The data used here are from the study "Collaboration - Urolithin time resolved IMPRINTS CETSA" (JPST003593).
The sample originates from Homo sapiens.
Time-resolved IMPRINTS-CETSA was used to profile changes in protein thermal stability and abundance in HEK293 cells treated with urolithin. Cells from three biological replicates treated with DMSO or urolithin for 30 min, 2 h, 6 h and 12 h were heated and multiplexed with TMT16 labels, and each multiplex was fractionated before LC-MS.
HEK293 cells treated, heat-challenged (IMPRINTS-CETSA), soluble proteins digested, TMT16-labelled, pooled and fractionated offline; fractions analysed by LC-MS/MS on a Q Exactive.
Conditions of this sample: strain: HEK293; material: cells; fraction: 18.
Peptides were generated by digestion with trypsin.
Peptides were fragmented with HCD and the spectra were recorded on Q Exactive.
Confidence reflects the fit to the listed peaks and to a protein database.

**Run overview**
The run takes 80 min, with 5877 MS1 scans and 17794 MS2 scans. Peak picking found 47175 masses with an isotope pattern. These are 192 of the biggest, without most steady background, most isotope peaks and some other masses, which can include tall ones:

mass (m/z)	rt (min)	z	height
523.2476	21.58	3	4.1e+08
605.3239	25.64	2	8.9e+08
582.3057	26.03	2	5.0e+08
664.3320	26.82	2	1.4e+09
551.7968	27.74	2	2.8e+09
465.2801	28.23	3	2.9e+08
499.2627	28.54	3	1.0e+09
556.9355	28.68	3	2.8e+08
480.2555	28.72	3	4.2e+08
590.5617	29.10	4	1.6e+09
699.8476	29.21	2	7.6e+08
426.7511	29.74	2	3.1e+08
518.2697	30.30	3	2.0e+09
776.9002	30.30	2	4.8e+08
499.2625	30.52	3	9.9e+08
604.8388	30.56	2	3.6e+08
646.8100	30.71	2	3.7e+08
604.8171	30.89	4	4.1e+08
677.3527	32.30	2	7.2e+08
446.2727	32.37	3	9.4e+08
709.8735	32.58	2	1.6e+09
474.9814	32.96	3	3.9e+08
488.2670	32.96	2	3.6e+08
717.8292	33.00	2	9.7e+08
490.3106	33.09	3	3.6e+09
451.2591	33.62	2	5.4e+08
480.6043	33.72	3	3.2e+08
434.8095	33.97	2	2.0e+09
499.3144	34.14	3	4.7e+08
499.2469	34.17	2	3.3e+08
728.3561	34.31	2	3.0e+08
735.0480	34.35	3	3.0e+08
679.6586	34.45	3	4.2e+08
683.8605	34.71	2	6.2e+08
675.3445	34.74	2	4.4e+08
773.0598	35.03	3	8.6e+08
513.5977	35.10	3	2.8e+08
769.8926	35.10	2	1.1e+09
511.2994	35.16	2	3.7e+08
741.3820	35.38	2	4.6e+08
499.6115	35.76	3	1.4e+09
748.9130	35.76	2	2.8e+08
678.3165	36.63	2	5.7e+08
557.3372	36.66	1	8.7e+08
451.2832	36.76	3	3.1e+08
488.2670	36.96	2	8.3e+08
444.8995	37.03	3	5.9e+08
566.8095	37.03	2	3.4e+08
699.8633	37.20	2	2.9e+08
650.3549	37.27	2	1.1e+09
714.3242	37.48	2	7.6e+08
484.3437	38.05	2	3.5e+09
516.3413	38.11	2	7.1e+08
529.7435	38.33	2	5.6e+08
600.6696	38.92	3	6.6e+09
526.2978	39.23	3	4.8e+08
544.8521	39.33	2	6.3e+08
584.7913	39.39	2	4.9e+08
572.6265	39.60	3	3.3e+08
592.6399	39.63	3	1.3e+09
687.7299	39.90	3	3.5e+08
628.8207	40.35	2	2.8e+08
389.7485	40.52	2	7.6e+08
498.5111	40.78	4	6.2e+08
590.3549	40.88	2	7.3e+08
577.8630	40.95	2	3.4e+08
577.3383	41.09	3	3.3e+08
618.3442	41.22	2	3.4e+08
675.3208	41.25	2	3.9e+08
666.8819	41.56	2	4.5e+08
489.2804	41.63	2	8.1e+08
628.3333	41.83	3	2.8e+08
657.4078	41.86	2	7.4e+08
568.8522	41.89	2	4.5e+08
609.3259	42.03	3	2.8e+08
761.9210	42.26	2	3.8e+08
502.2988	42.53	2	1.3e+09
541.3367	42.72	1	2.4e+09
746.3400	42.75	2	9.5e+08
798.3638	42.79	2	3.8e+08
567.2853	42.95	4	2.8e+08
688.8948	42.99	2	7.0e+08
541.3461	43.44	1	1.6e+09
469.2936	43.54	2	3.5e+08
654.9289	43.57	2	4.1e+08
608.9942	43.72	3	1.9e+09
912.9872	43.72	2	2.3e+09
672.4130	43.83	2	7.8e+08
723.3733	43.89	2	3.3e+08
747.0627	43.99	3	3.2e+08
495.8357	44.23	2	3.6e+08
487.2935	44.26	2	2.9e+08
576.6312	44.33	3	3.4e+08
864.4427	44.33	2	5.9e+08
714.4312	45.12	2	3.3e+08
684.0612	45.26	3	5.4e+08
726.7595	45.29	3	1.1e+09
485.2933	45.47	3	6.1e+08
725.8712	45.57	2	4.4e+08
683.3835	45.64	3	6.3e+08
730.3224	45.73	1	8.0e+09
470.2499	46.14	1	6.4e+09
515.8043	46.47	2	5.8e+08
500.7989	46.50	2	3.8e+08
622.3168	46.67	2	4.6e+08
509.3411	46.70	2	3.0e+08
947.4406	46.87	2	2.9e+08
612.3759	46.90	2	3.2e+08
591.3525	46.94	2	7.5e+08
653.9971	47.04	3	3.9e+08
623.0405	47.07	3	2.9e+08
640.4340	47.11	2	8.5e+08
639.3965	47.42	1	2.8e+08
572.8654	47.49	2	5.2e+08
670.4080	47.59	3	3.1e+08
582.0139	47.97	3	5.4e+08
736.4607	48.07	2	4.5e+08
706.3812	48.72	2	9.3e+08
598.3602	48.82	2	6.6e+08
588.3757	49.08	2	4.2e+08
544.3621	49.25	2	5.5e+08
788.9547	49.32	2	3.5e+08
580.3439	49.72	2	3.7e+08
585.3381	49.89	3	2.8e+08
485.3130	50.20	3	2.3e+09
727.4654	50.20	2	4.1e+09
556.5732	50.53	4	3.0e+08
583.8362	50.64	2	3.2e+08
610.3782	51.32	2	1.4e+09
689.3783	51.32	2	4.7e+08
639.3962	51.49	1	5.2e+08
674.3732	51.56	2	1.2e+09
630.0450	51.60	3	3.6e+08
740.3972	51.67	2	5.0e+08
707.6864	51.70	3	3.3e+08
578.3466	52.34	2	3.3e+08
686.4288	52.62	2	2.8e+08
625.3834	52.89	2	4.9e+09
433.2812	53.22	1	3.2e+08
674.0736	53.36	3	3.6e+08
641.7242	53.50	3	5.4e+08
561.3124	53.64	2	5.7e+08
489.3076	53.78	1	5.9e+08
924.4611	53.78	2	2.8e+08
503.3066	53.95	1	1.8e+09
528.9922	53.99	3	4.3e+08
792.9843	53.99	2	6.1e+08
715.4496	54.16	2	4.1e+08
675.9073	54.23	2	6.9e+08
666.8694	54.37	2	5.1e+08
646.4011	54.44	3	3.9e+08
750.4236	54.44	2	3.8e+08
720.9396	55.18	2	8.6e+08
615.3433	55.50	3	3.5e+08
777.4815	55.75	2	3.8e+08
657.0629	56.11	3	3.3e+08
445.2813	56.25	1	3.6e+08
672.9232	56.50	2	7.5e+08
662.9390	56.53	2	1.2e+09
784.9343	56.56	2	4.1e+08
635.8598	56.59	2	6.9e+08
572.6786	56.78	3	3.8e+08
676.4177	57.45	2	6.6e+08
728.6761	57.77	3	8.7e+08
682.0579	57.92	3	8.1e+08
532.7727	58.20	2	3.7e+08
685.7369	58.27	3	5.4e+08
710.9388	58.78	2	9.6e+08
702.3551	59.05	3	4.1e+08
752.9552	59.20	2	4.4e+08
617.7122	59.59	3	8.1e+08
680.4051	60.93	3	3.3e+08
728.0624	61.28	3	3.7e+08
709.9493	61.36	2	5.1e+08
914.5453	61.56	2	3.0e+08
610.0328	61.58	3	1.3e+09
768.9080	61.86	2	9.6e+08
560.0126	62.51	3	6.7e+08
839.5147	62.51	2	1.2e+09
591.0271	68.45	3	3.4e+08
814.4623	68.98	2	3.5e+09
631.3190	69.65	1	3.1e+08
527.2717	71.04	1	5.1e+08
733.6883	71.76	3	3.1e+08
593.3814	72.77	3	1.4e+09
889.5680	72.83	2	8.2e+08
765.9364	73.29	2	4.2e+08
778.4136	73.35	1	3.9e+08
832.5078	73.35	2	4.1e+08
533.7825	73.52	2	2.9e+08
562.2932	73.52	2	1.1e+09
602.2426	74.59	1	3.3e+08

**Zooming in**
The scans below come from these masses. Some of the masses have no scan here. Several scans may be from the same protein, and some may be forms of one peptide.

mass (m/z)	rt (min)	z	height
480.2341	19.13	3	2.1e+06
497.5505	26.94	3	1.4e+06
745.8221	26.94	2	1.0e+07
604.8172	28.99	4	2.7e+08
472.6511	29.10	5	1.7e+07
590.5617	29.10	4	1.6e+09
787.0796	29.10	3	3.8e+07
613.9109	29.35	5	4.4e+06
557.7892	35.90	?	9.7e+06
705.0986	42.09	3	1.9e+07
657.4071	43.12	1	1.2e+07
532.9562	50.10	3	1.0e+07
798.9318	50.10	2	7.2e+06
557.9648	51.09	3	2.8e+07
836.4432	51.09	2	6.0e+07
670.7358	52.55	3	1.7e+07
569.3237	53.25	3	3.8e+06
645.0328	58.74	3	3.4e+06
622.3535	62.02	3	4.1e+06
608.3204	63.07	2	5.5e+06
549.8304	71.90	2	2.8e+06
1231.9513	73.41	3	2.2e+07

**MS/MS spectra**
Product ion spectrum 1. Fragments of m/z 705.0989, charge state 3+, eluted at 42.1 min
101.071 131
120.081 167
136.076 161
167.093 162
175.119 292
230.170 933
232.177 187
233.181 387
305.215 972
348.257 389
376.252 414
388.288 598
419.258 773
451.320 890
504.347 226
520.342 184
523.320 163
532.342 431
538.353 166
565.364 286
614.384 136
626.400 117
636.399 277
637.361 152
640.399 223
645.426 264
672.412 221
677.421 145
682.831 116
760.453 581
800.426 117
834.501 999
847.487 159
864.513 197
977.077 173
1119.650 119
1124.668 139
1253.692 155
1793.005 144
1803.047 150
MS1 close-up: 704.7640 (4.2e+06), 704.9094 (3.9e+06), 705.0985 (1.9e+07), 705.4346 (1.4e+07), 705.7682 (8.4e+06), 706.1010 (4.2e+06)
Annotation:
y1	451.320
y2	565.364
y3	636.399
y5	834.501
y7^2	677.421
b1	419.258
b2	532.342
b3	645.426
b4	760.453
b5	847.487
b6^2	640.399
a2	504.347
int. SK[TMTpro]	520.342
whole tag	305.215
Best candidate: [TMTpro]-NILDSK[TMTpro]PTANK[TMTpro]
Chance of being right: 99%
Protein: Coronin-1C (CORO1C, Q9ULV4)

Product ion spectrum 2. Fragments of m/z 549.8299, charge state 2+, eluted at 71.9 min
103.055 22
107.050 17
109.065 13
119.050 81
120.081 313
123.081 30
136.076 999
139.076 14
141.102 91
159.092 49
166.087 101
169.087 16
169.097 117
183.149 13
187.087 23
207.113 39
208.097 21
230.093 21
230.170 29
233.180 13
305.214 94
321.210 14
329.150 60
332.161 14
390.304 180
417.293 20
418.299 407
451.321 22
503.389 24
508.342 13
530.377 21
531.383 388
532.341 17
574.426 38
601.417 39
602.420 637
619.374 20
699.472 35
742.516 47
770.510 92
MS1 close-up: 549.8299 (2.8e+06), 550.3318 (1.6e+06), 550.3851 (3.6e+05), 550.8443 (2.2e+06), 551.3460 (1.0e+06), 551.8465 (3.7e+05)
Annotation:
y1	166.087
y2	329.150
b1	418.299
b2	531.383
b3	602.420
b4	699.472
b5	770.510
a1	390.304
a2	503.389
a3	574.426
a5	742.516
int. AP-CO	141.102
int. AP	169.097
int. PAY	332.161
imm. F	120.081
imm. Y	136.076
whole tag	305.214
Best candidate: [TMTpro]-ILAPAYF
Chance of being right: 90%
Alternatives: [TMTpro]-LLAPAYF, probability 5%
Protein: Acid ceramidase (ASAH1, Q13510) (or a close relative)

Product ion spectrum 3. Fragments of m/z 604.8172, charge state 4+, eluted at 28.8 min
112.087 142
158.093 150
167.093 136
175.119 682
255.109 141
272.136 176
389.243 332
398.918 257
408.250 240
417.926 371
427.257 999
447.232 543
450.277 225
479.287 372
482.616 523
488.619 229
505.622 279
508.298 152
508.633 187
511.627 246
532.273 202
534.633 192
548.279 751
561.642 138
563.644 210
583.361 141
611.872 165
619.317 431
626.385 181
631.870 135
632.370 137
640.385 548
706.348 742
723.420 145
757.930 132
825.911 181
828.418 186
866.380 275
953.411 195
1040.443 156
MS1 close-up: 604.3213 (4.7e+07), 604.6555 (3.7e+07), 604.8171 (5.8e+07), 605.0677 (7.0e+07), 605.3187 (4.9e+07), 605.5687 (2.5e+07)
Annotation:
y1	175.119
y4	447.232
y5	548.279
y6	619.317
y7	706.348
y8	866.380
y9	953.411
y10	1040.443
b7^2	583.361
b7^3	389.243
b8^2	611.872
b8^3	408.250
b9^2	640.385
b9^3	427.257
b11^3	488.619
y1-NH3	158.093
y2-NH3	272.136
b9-NH3^2	631.870
b11-H2O^2	723.420
imm. R-NH3	112.087
b9-NH3^2+i	632.370
Best candidate: [TMTpro]-RVLGQLH[Carbamidomethyl]GGPSSC[Carbamidomethyl]SATGTNR
Chance of being right: 65%
Protein: Protease 1 (P15636, Achromobacter lyticus), a common contaminant, if the peptide is right

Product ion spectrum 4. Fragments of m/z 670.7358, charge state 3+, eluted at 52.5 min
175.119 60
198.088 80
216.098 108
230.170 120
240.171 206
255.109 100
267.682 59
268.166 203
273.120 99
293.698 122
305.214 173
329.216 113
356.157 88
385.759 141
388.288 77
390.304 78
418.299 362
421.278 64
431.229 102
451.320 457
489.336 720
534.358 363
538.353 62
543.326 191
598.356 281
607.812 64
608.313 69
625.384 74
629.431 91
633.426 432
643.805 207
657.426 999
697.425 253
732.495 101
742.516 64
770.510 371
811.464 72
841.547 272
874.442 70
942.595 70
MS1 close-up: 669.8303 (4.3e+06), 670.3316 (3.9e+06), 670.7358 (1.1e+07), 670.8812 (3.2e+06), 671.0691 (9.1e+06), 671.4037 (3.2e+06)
Annotation:
y1	451.320
y2	598.356
y3	697.425
b1	418.299
b2	489.336
b4	657.426
b5	770.510
b6	841.547
b7	942.595
y2-CH4SO	534.358
y3-CH4SO	633.426
y4-CH4SO	732.495
a1	390.304
a4	629.431
a5	742.516
int. NT-H2O	198.088
int. NT	216.098
int. TGN-H2O	255.109
int. TGN	273.120
whole tag	305.214
Best candidate: [TMTpro]-LAPALATGNTVVM[Oxidation]K[TMTpro]
Chance of being right: 99%
Protein: Aldehyde dehydrogenase X, mitochondrial (ALDH1B1, P30837)

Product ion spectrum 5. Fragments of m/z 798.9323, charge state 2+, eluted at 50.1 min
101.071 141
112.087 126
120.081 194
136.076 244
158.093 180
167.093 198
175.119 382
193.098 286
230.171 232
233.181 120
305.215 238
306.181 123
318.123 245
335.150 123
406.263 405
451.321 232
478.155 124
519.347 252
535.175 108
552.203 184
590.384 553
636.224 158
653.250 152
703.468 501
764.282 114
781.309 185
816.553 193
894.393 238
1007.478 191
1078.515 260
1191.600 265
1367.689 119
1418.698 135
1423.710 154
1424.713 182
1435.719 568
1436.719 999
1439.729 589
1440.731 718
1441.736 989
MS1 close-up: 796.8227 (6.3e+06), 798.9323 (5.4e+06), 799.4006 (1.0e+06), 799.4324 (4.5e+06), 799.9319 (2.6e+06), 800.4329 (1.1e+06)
Annotation:
y1	175.119
y2	335.150
y4	552.203
y5	653.250
y6	781.309
y7	894.393
y8	1007.478
y9	1078.515
y10	1191.600
b1	406.263
b2	519.347
b3	590.384
b4	703.468
b5	816.553
y1-NH3	158.093
y2-NH3	318.123
y3-NH3	478.155
y4-NH3	535.175
y5-NH3	636.224
y6-NH3	764.282
imm. Q	101.071
imm. R-NH3	112.087
whole tag	305.215
Best candidate: [TMTpro]-TLALLQTGC[Carbamidomethyl]C[Carbamidomethyl]R
Chance of being right: 99%
Protein: 5-cytosine rRNA methyltransferase NSUN4 (NSUN4, Q96CB9)

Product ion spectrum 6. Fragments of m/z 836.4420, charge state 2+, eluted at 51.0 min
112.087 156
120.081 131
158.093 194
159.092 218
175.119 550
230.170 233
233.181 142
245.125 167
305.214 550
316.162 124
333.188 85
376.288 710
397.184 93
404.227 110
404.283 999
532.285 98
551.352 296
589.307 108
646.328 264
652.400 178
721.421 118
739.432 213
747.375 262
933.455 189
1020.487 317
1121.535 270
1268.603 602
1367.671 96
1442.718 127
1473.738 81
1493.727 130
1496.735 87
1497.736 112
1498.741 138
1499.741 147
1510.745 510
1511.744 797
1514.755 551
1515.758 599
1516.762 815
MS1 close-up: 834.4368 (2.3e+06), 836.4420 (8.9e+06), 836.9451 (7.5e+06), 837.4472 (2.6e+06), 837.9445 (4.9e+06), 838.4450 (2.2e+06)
Annotation:
y1	175.119
y3	333.188
y4	404.227
y6	532.285
y7	589.307
y8	646.328
y9	747.375
y10	933.455
y11	1020.487
y12	1121.535
y13	1268.603
b1	404.283
b2	551.352
b3	652.400
b4	739.432
y1-NH3	158.093
y2-NH3	245.125
y3-NH3	316.162
b4-H2O	721.421
a1	376.288
imm. R-NH3	112.087
imm. F	120.081
imm. W	159.092
whole tag	305.214
Best candidate: [TMTpro]-VFTSWTGGGAAASR
Chance of being right: 99%
Protein: Protease 1 (P15636, Achromobacter lyticus), a common contaminant

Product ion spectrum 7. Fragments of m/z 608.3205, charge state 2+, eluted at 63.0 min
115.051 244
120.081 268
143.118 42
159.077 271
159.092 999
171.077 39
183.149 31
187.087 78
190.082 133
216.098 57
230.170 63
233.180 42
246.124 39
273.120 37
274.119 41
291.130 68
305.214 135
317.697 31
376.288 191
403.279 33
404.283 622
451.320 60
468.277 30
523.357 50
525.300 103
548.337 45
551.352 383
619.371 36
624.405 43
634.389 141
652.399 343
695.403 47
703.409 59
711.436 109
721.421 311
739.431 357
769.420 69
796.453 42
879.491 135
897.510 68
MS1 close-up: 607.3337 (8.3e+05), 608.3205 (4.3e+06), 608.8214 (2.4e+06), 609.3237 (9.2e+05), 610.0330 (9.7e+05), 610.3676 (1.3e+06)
Relative to scan 6, the neutral mass is about 456.24 Da lighter. Recurring here: that scan's b1, b2, b3 and b4. Moved by the same mass: scan 6's y8 to 190.082 (y3 here), y9 to 291.130 (y4 here).
Annotation:
y3	190.082
y4	291.130
b1	404.283
b2	551.352
b3	652.399
b4	739.431
y2-H2O	115.051
y4-H2O	273.120
b3-H2O	634.389
b4-H2O	721.421
a1	376.288
a2	523.357
a3	624.405
a4	711.436
int. TG	159.077
int. TGG	216.098
int. SW-CO	246.124
int. SW	274.119
imm. F	120.081
imm. W	159.092
whole tag	305.214
Best candidate: [TMTpro]-VFTSWTGGG
Chance of being right: 99%
Protein: Protease 1 (P15636, Achromobacter lyticus), a common contaminant

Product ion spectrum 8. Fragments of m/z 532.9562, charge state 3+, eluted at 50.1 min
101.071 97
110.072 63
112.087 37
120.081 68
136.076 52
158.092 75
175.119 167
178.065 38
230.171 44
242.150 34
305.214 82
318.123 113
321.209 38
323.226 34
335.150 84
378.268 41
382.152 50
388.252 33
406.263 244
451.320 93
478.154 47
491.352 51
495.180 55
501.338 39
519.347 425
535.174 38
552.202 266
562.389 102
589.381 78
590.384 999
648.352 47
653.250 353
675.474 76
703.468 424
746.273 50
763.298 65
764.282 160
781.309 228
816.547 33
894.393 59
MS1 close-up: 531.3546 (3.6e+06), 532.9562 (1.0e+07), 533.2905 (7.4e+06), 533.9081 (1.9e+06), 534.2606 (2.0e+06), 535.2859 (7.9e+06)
The same neutral mass as scan 5, in a different charge state and at about the same time. The peaks in common include that scan's b4, b5, y1, y2, y4, y5, y6 and y7.
Annotation:
y1	175.119
y2	335.150
y3	495.180
y4	552.202
y5	653.250
y6	781.309
y7	894.393
b1	406.263
b2	519.347
b3	590.384
b4	703.468
b5	816.547
y1-NH3	158.092
y2-NH3	318.123
y3-NH3	478.154
y4-NH3	535.174
y6-H2O	763.298
y6-NH3	764.282
y6-H2O^2	382.152
b2-H2O	501.338
a1	378.268
a2	491.352
a3	562.389
a4	675.474
int. LQ	242.150
imm. Q	101.071
imm. R-NH3	112.087
whole tag	305.214
Best candidate: [TMTpro]-TLALLQTGC[Carbamidomethyl]C[Carbamidomethyl]R
Chance of being right: 99%
Protein: 5-cytosine rRNA methyltransferase NSUN4 (NSUN4, Q96CB9)

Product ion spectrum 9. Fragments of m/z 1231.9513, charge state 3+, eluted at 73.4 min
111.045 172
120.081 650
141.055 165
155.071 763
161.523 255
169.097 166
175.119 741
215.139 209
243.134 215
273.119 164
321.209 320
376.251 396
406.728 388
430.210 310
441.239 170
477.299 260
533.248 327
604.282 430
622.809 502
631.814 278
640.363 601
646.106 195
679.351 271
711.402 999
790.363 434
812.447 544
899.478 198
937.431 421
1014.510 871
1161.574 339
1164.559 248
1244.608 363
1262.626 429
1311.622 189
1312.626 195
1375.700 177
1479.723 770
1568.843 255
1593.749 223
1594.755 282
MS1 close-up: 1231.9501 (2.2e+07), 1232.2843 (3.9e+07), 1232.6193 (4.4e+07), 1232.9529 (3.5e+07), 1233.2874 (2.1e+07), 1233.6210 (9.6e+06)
Annotation:
y1	175.119
y4	533.248
y5	604.282
y6	790.363
y7	937.431
y9	1164.559
y10	1311.622
y12	1479.723
y13	1593.749
b1	376.251
b2	477.299
b3	640.363
b4	711.402
b5	812.447
b6	899.478
b7	1014.510
b8	1161.574
b9	1262.626
b10	1375.700
y2-NH3	273.119
b9-H2O	1244.608
int. PA	169.097
int. TL	215.139
int. LE	243.134
int. NPAF	430.210
imm. F	120.081
y10+i	1312.626
y13+i	1594.755
Best candidate: [TMTpro]-ATYATSDFTLLELNNAANPAFNLFWAGWDR
Chance of being right: 99%
Protein: Protease 1 (P15636, Achromobacter lyticus), a common contaminant

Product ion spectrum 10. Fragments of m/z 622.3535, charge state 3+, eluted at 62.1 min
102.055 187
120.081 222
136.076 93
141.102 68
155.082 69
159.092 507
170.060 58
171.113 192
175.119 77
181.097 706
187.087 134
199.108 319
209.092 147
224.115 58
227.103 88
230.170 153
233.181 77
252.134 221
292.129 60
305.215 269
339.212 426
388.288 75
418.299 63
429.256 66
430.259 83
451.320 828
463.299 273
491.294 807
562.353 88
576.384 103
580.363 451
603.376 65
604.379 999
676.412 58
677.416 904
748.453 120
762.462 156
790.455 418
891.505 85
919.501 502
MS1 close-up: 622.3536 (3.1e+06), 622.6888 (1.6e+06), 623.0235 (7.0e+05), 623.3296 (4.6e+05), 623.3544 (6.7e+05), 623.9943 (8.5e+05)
Annotation:
y1	451.320
y2	580.363
y3	677.416
y3^2	339.212
y4	748.453
b1	491.294
b2	604.379
b3	790.455
b4	919.501
y2-H2O	562.353
a1	463.299
a2	576.384
a3	762.462
a4	891.505
int. PT-CO	171.113
int. PT-H2O	181.097
int. PT	199.108
int. EP-H2O	209.092
int. EP	227.103
imm. E	102.055
imm. W	159.092
whole tag	305.215
Best candidate: [TMTpro]-WLWEPTAPEK[TMTpro]
Chance of being right: 99%
Protein: Testis-expressed protein 264 (TEX264, Q9Y6I9)

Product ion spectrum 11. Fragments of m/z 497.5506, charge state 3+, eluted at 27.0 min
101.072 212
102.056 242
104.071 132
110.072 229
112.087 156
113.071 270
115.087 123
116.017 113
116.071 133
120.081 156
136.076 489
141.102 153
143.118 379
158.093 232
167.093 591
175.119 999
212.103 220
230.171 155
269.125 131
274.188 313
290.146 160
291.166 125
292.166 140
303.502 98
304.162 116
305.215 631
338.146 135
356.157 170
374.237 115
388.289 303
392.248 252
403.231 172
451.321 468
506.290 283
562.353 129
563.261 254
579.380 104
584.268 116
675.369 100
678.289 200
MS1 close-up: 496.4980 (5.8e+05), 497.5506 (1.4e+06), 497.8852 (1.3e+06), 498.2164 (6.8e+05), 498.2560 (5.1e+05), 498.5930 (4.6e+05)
Annotation:
y1	175.119
y2	290.146
y3	403.231
y4	563.261
y5	678.289
b1	392.248
b2	506.290
y1-NH3	158.093
imm. R-NH3	112.087
whole tag	305.215
Best candidate: [TMTpro]-SNC[Carbamidomethyl]M[Oxidation]DC[Carbamidomethyl]LDR
Chance of being right: 99%
Protein: Phosphatidylinositol-3-phosphatase SAC1 (SACM1L, Q9NTJ5)

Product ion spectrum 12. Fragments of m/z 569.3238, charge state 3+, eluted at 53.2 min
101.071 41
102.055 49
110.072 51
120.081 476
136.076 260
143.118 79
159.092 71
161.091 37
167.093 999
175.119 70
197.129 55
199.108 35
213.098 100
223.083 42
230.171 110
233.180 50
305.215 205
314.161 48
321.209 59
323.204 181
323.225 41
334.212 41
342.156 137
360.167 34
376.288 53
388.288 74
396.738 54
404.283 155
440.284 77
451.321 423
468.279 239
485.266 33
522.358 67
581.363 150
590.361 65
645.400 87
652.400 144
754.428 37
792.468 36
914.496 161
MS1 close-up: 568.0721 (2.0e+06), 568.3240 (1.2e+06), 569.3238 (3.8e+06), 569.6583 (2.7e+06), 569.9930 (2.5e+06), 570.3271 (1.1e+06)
Annotation:
y1	451.321
y2	645.400
y2^2	323.204
y3	792.468
y3^2	396.738
b1	468.279
b2	581.363
b3	652.400
b5	914.496
a1	440.284
int. FH[Carbamidomethyl]-CO	314.161
int. FH[Carbamidomethyl]	342.156
imm. H	110.072
imm. F	120.081
imm. Y	136.076
whole tag	305.215
Best candidate: [TMTpro]-YIAFDFH[Carbamidomethyl]K[TMTpro]
Chance of being right: 90%
Protein: Phosphatidylinositol-3-phosphatase SAC1 (SACM1L, Q9NTJ5)

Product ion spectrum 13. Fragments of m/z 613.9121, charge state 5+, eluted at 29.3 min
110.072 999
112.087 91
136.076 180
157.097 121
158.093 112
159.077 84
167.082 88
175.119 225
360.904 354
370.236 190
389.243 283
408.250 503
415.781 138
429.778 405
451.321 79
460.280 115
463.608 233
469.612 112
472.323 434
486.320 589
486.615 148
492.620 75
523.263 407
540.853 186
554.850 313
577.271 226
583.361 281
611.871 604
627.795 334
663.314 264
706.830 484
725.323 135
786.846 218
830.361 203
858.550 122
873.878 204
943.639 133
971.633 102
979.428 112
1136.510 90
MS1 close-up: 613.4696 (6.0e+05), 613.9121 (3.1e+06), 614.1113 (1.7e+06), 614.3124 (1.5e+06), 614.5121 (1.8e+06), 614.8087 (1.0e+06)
Annotation:
y1	175.119
y4	523.263
y6	725.323
y10^2	577.271
y11^2	627.795
y12^2	663.314
y13^2	706.830
y14^2	786.846
y15^2	830.361
y16^2	873.878
y19^2	979.428
b5	858.550
b5^2	429.778
b6	971.633
b6^2	486.320
b7^2	554.850
b7^3	370.236
b8^2	583.361
b8^3	389.243
b9^2	611.871
b9^3	408.250
b11^3	469.612
y1-NH3	158.093
y10-NH3	1136.510
a6	943.639
int. SA	159.077
imm. H	110.072
imm. R-NH3	112.087
imm. Y	136.076
Best candidate: [TMTpro]-RVLGQLHGGPSSC[Carbamidomethyl]SATGTNRSDQYGR
Chance of being right: 99%
Protein: Protease 1 (P15636, Achromobacter lyticus), a common contaminant

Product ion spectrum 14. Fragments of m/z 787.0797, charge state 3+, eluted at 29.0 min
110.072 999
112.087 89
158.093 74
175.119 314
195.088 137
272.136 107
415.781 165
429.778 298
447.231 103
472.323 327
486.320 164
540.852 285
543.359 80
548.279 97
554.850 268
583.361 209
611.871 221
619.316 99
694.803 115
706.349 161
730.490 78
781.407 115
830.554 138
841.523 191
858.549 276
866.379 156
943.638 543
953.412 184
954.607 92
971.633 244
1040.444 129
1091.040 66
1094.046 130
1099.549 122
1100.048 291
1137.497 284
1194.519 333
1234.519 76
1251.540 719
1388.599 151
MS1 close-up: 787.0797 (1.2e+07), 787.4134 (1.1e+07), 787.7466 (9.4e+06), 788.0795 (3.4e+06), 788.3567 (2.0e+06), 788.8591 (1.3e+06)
Against scan 13, the neutral mass is about 706.31 Da lighter. Shared peaks include that scan's b5, b5^2, b6, b6^2, b7^2, b8^2, b9^2 and y1.
Annotation:
y1	175.119
y4	447.231
y5	548.279
y6	619.316
y7	706.349
y8	866.379
y9	953.412
y10	1040.444
y11	1137.497
y12	1194.519
y13	1251.540
y14	1388.599
y14^2	694.803
b4	730.490
b5	858.549
b5^2	429.778
b6	971.633
b6^2	486.320
b7^2	554.850
b8^2	583.361
b9^2	611.871
y1-NH3	158.093
y2-NH3	272.136
y13-NH3	1234.519
b2-NH3	543.359
b5-NH3	841.523
b6-NH3	954.607
a5	830.554
a6	943.638
precursor-NH3^3	781.407
int. HG	195.088
imm. H	110.072
imm. R-NH3	112.087
Best candidate: [TMTpro]-RVLGQLHGGPSSC[Carbamidomethyl]SATGTNR
Chance of being right: 99%
Protein: Protease 1 (P15636, Achromobacter lyticus), a common contaminant

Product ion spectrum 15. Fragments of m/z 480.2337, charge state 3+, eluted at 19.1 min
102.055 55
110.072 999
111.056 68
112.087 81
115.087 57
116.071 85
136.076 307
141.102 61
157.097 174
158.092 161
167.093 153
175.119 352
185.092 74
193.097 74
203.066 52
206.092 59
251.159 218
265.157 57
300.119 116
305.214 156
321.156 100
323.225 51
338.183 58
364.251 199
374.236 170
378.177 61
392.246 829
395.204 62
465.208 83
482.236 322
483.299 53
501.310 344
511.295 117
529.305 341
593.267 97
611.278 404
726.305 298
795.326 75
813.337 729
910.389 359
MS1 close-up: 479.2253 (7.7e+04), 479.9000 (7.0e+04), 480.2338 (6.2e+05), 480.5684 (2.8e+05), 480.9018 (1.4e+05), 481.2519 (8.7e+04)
Annotation:
y1	175.119
y2	338.183
y3	395.204
y4	482.236
y5	611.278
y6	726.305
y7	813.337
y8	910.389
b1	392.246
b2	529.305
b2^2	265.157
y1-NH3	158.092
y2-NH3	321.156
y3-NH3	378.177
y4-NH3	465.208
y5-H2O	593.267
y7-H2O	795.326
b2-H2O	511.295
a1	364.251
a2	501.310
int. PS-CO	157.097
int. PS	185.092
int. SD	203.066
int. PSD	300.119
imm. E	102.055
imm. H	110.072
imm. R-NH3	112.087
imm. Y	136.076
whole tag	305.214
Best candidate: [TMTpro]-SHPSDESGYR
Chance of being right: 99%
Protein: Isoform 3 of Periphilin-1 (PPHLN1, Q8NEY8-3)

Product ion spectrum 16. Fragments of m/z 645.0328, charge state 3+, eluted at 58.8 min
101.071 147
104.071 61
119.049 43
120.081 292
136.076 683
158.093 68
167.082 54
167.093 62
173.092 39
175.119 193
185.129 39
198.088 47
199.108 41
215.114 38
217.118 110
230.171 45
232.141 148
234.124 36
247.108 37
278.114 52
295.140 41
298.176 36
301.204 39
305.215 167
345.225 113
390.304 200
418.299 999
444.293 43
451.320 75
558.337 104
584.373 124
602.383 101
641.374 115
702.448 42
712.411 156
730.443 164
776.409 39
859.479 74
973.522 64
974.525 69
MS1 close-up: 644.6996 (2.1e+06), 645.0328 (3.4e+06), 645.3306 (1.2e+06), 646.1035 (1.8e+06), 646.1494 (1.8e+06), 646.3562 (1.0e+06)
Annotation: no ion series assigned
Best candidate: unknown

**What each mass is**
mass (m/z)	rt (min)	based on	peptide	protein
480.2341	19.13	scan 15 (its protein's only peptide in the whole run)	[TMTpro]-SHPSDESGYR	PPHLN1 (rests on one peptide)
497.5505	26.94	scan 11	[TMTpro]-SNC[Carbamidomethyl]M[Oxidation]DC[Carbamidomethyl]LDR	SACM1L
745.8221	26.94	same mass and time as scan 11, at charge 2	[TMTpro]-SNC[Carbamidomethyl]M[Oxidation]DC[Carbamidomethyl]LDR	SACM1L
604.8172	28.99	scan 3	[TMTpro]-RVLGQLH[Carbamidomethyl]GGPSSC[Carbamidomethyl]SATGTNR (uncertain)	Protease 1 (P15636) of Achromobacter lyticus, a contaminant, if the peptide is right
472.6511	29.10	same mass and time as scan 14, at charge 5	[TMTpro]-RVLGQLHGGPSSC[Carbamidomethyl]SATGTNR	Protease 1 (P15636) of Achromobacter lyticus, a contaminant
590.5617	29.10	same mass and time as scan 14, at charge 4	[TMTpro]-RVLGQLHGGPSSC[Carbamidomethyl]SATGTNR	Protease 1 (P15636) of Achromobacter lyticus, a contaminant
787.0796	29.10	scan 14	[TMTpro]-RVLGQLHGGPSSC[Carbamidomethyl]SATGTNR	Protease 1 (P15636) of Achromobacter lyticus, a contaminant
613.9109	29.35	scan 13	[TMTpro]-RVLGQLHGGPSSC[Carbamidomethyl]SATGTNRSDQYGR	Protease 1 (P15636) of Achromobacter lyticus, a contaminant
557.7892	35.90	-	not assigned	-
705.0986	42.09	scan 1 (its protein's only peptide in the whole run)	[TMTpro]-NILDSK[TMTpro]PTANK[TMTpro]	CORO1C (rests on one peptide)
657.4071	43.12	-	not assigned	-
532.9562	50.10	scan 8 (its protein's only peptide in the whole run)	[TMTpro]-TLALLQTGC[Carbamidomethyl]C[Carbamidomethyl]R	NSUN4 (rests on one peptide)
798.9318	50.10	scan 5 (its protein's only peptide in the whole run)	[TMTpro]-TLALLQTGC[Carbamidomethyl]C[Carbamidomethyl]R	NSUN4 (rests on one peptide)
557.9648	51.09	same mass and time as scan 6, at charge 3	[TMTpro]-VFTSWTGGGAAASR	Protease 1 (P15636) of Achromobacter lyticus, a contaminant
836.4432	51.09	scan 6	[TMTpro]-VFTSWTGGGAAASR	Protease 1 (P15636) of Achromobacter lyticus, a contaminant
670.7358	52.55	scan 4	[TMTpro]-LAPALATGNTVVM[Oxidation]K[TMTpro]	ALDH1B1
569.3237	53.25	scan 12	[TMTpro]-YIAFDFH[Carbamidomethyl]K[TMTpro]	SACM1L
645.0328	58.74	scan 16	not assigned	-
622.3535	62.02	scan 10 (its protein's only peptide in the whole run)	[TMTpro]-WLWEPTAPEK[TMTpro]	TEX264 (rests on one peptide)
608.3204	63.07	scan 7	[TMTpro]-VFTSWTGGG	Protease 1 (P15636) of Achromobacter lyticus, a contaminant
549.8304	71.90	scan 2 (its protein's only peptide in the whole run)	[TMTpro]-ILAPAYF	ASAH1 (or a close relative) (rests on one peptide)
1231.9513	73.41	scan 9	[TMTpro]-ATYATSDFTLLELNNAANPAFNLFWAGWDR	Protease 1 (P15636) of Achromobacter lyticus, a contaminant

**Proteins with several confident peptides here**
- Scans 6, 7, 9, 13 and 14: 5 peptides of Protease 1 (P15636, Achromobacter lyticus), a common contaminant. These scans cover residues 312-341 and 409-448 of its 653 residues. Scan 3 may belong here too.
- Scans 11 and 12: 2 peptides of Phosphatidylinositol-3-phosphatase SAC1 (SACM1L, Q9NTJ5). These scans cover residues 335-342 and 387-395 of its 587 residues.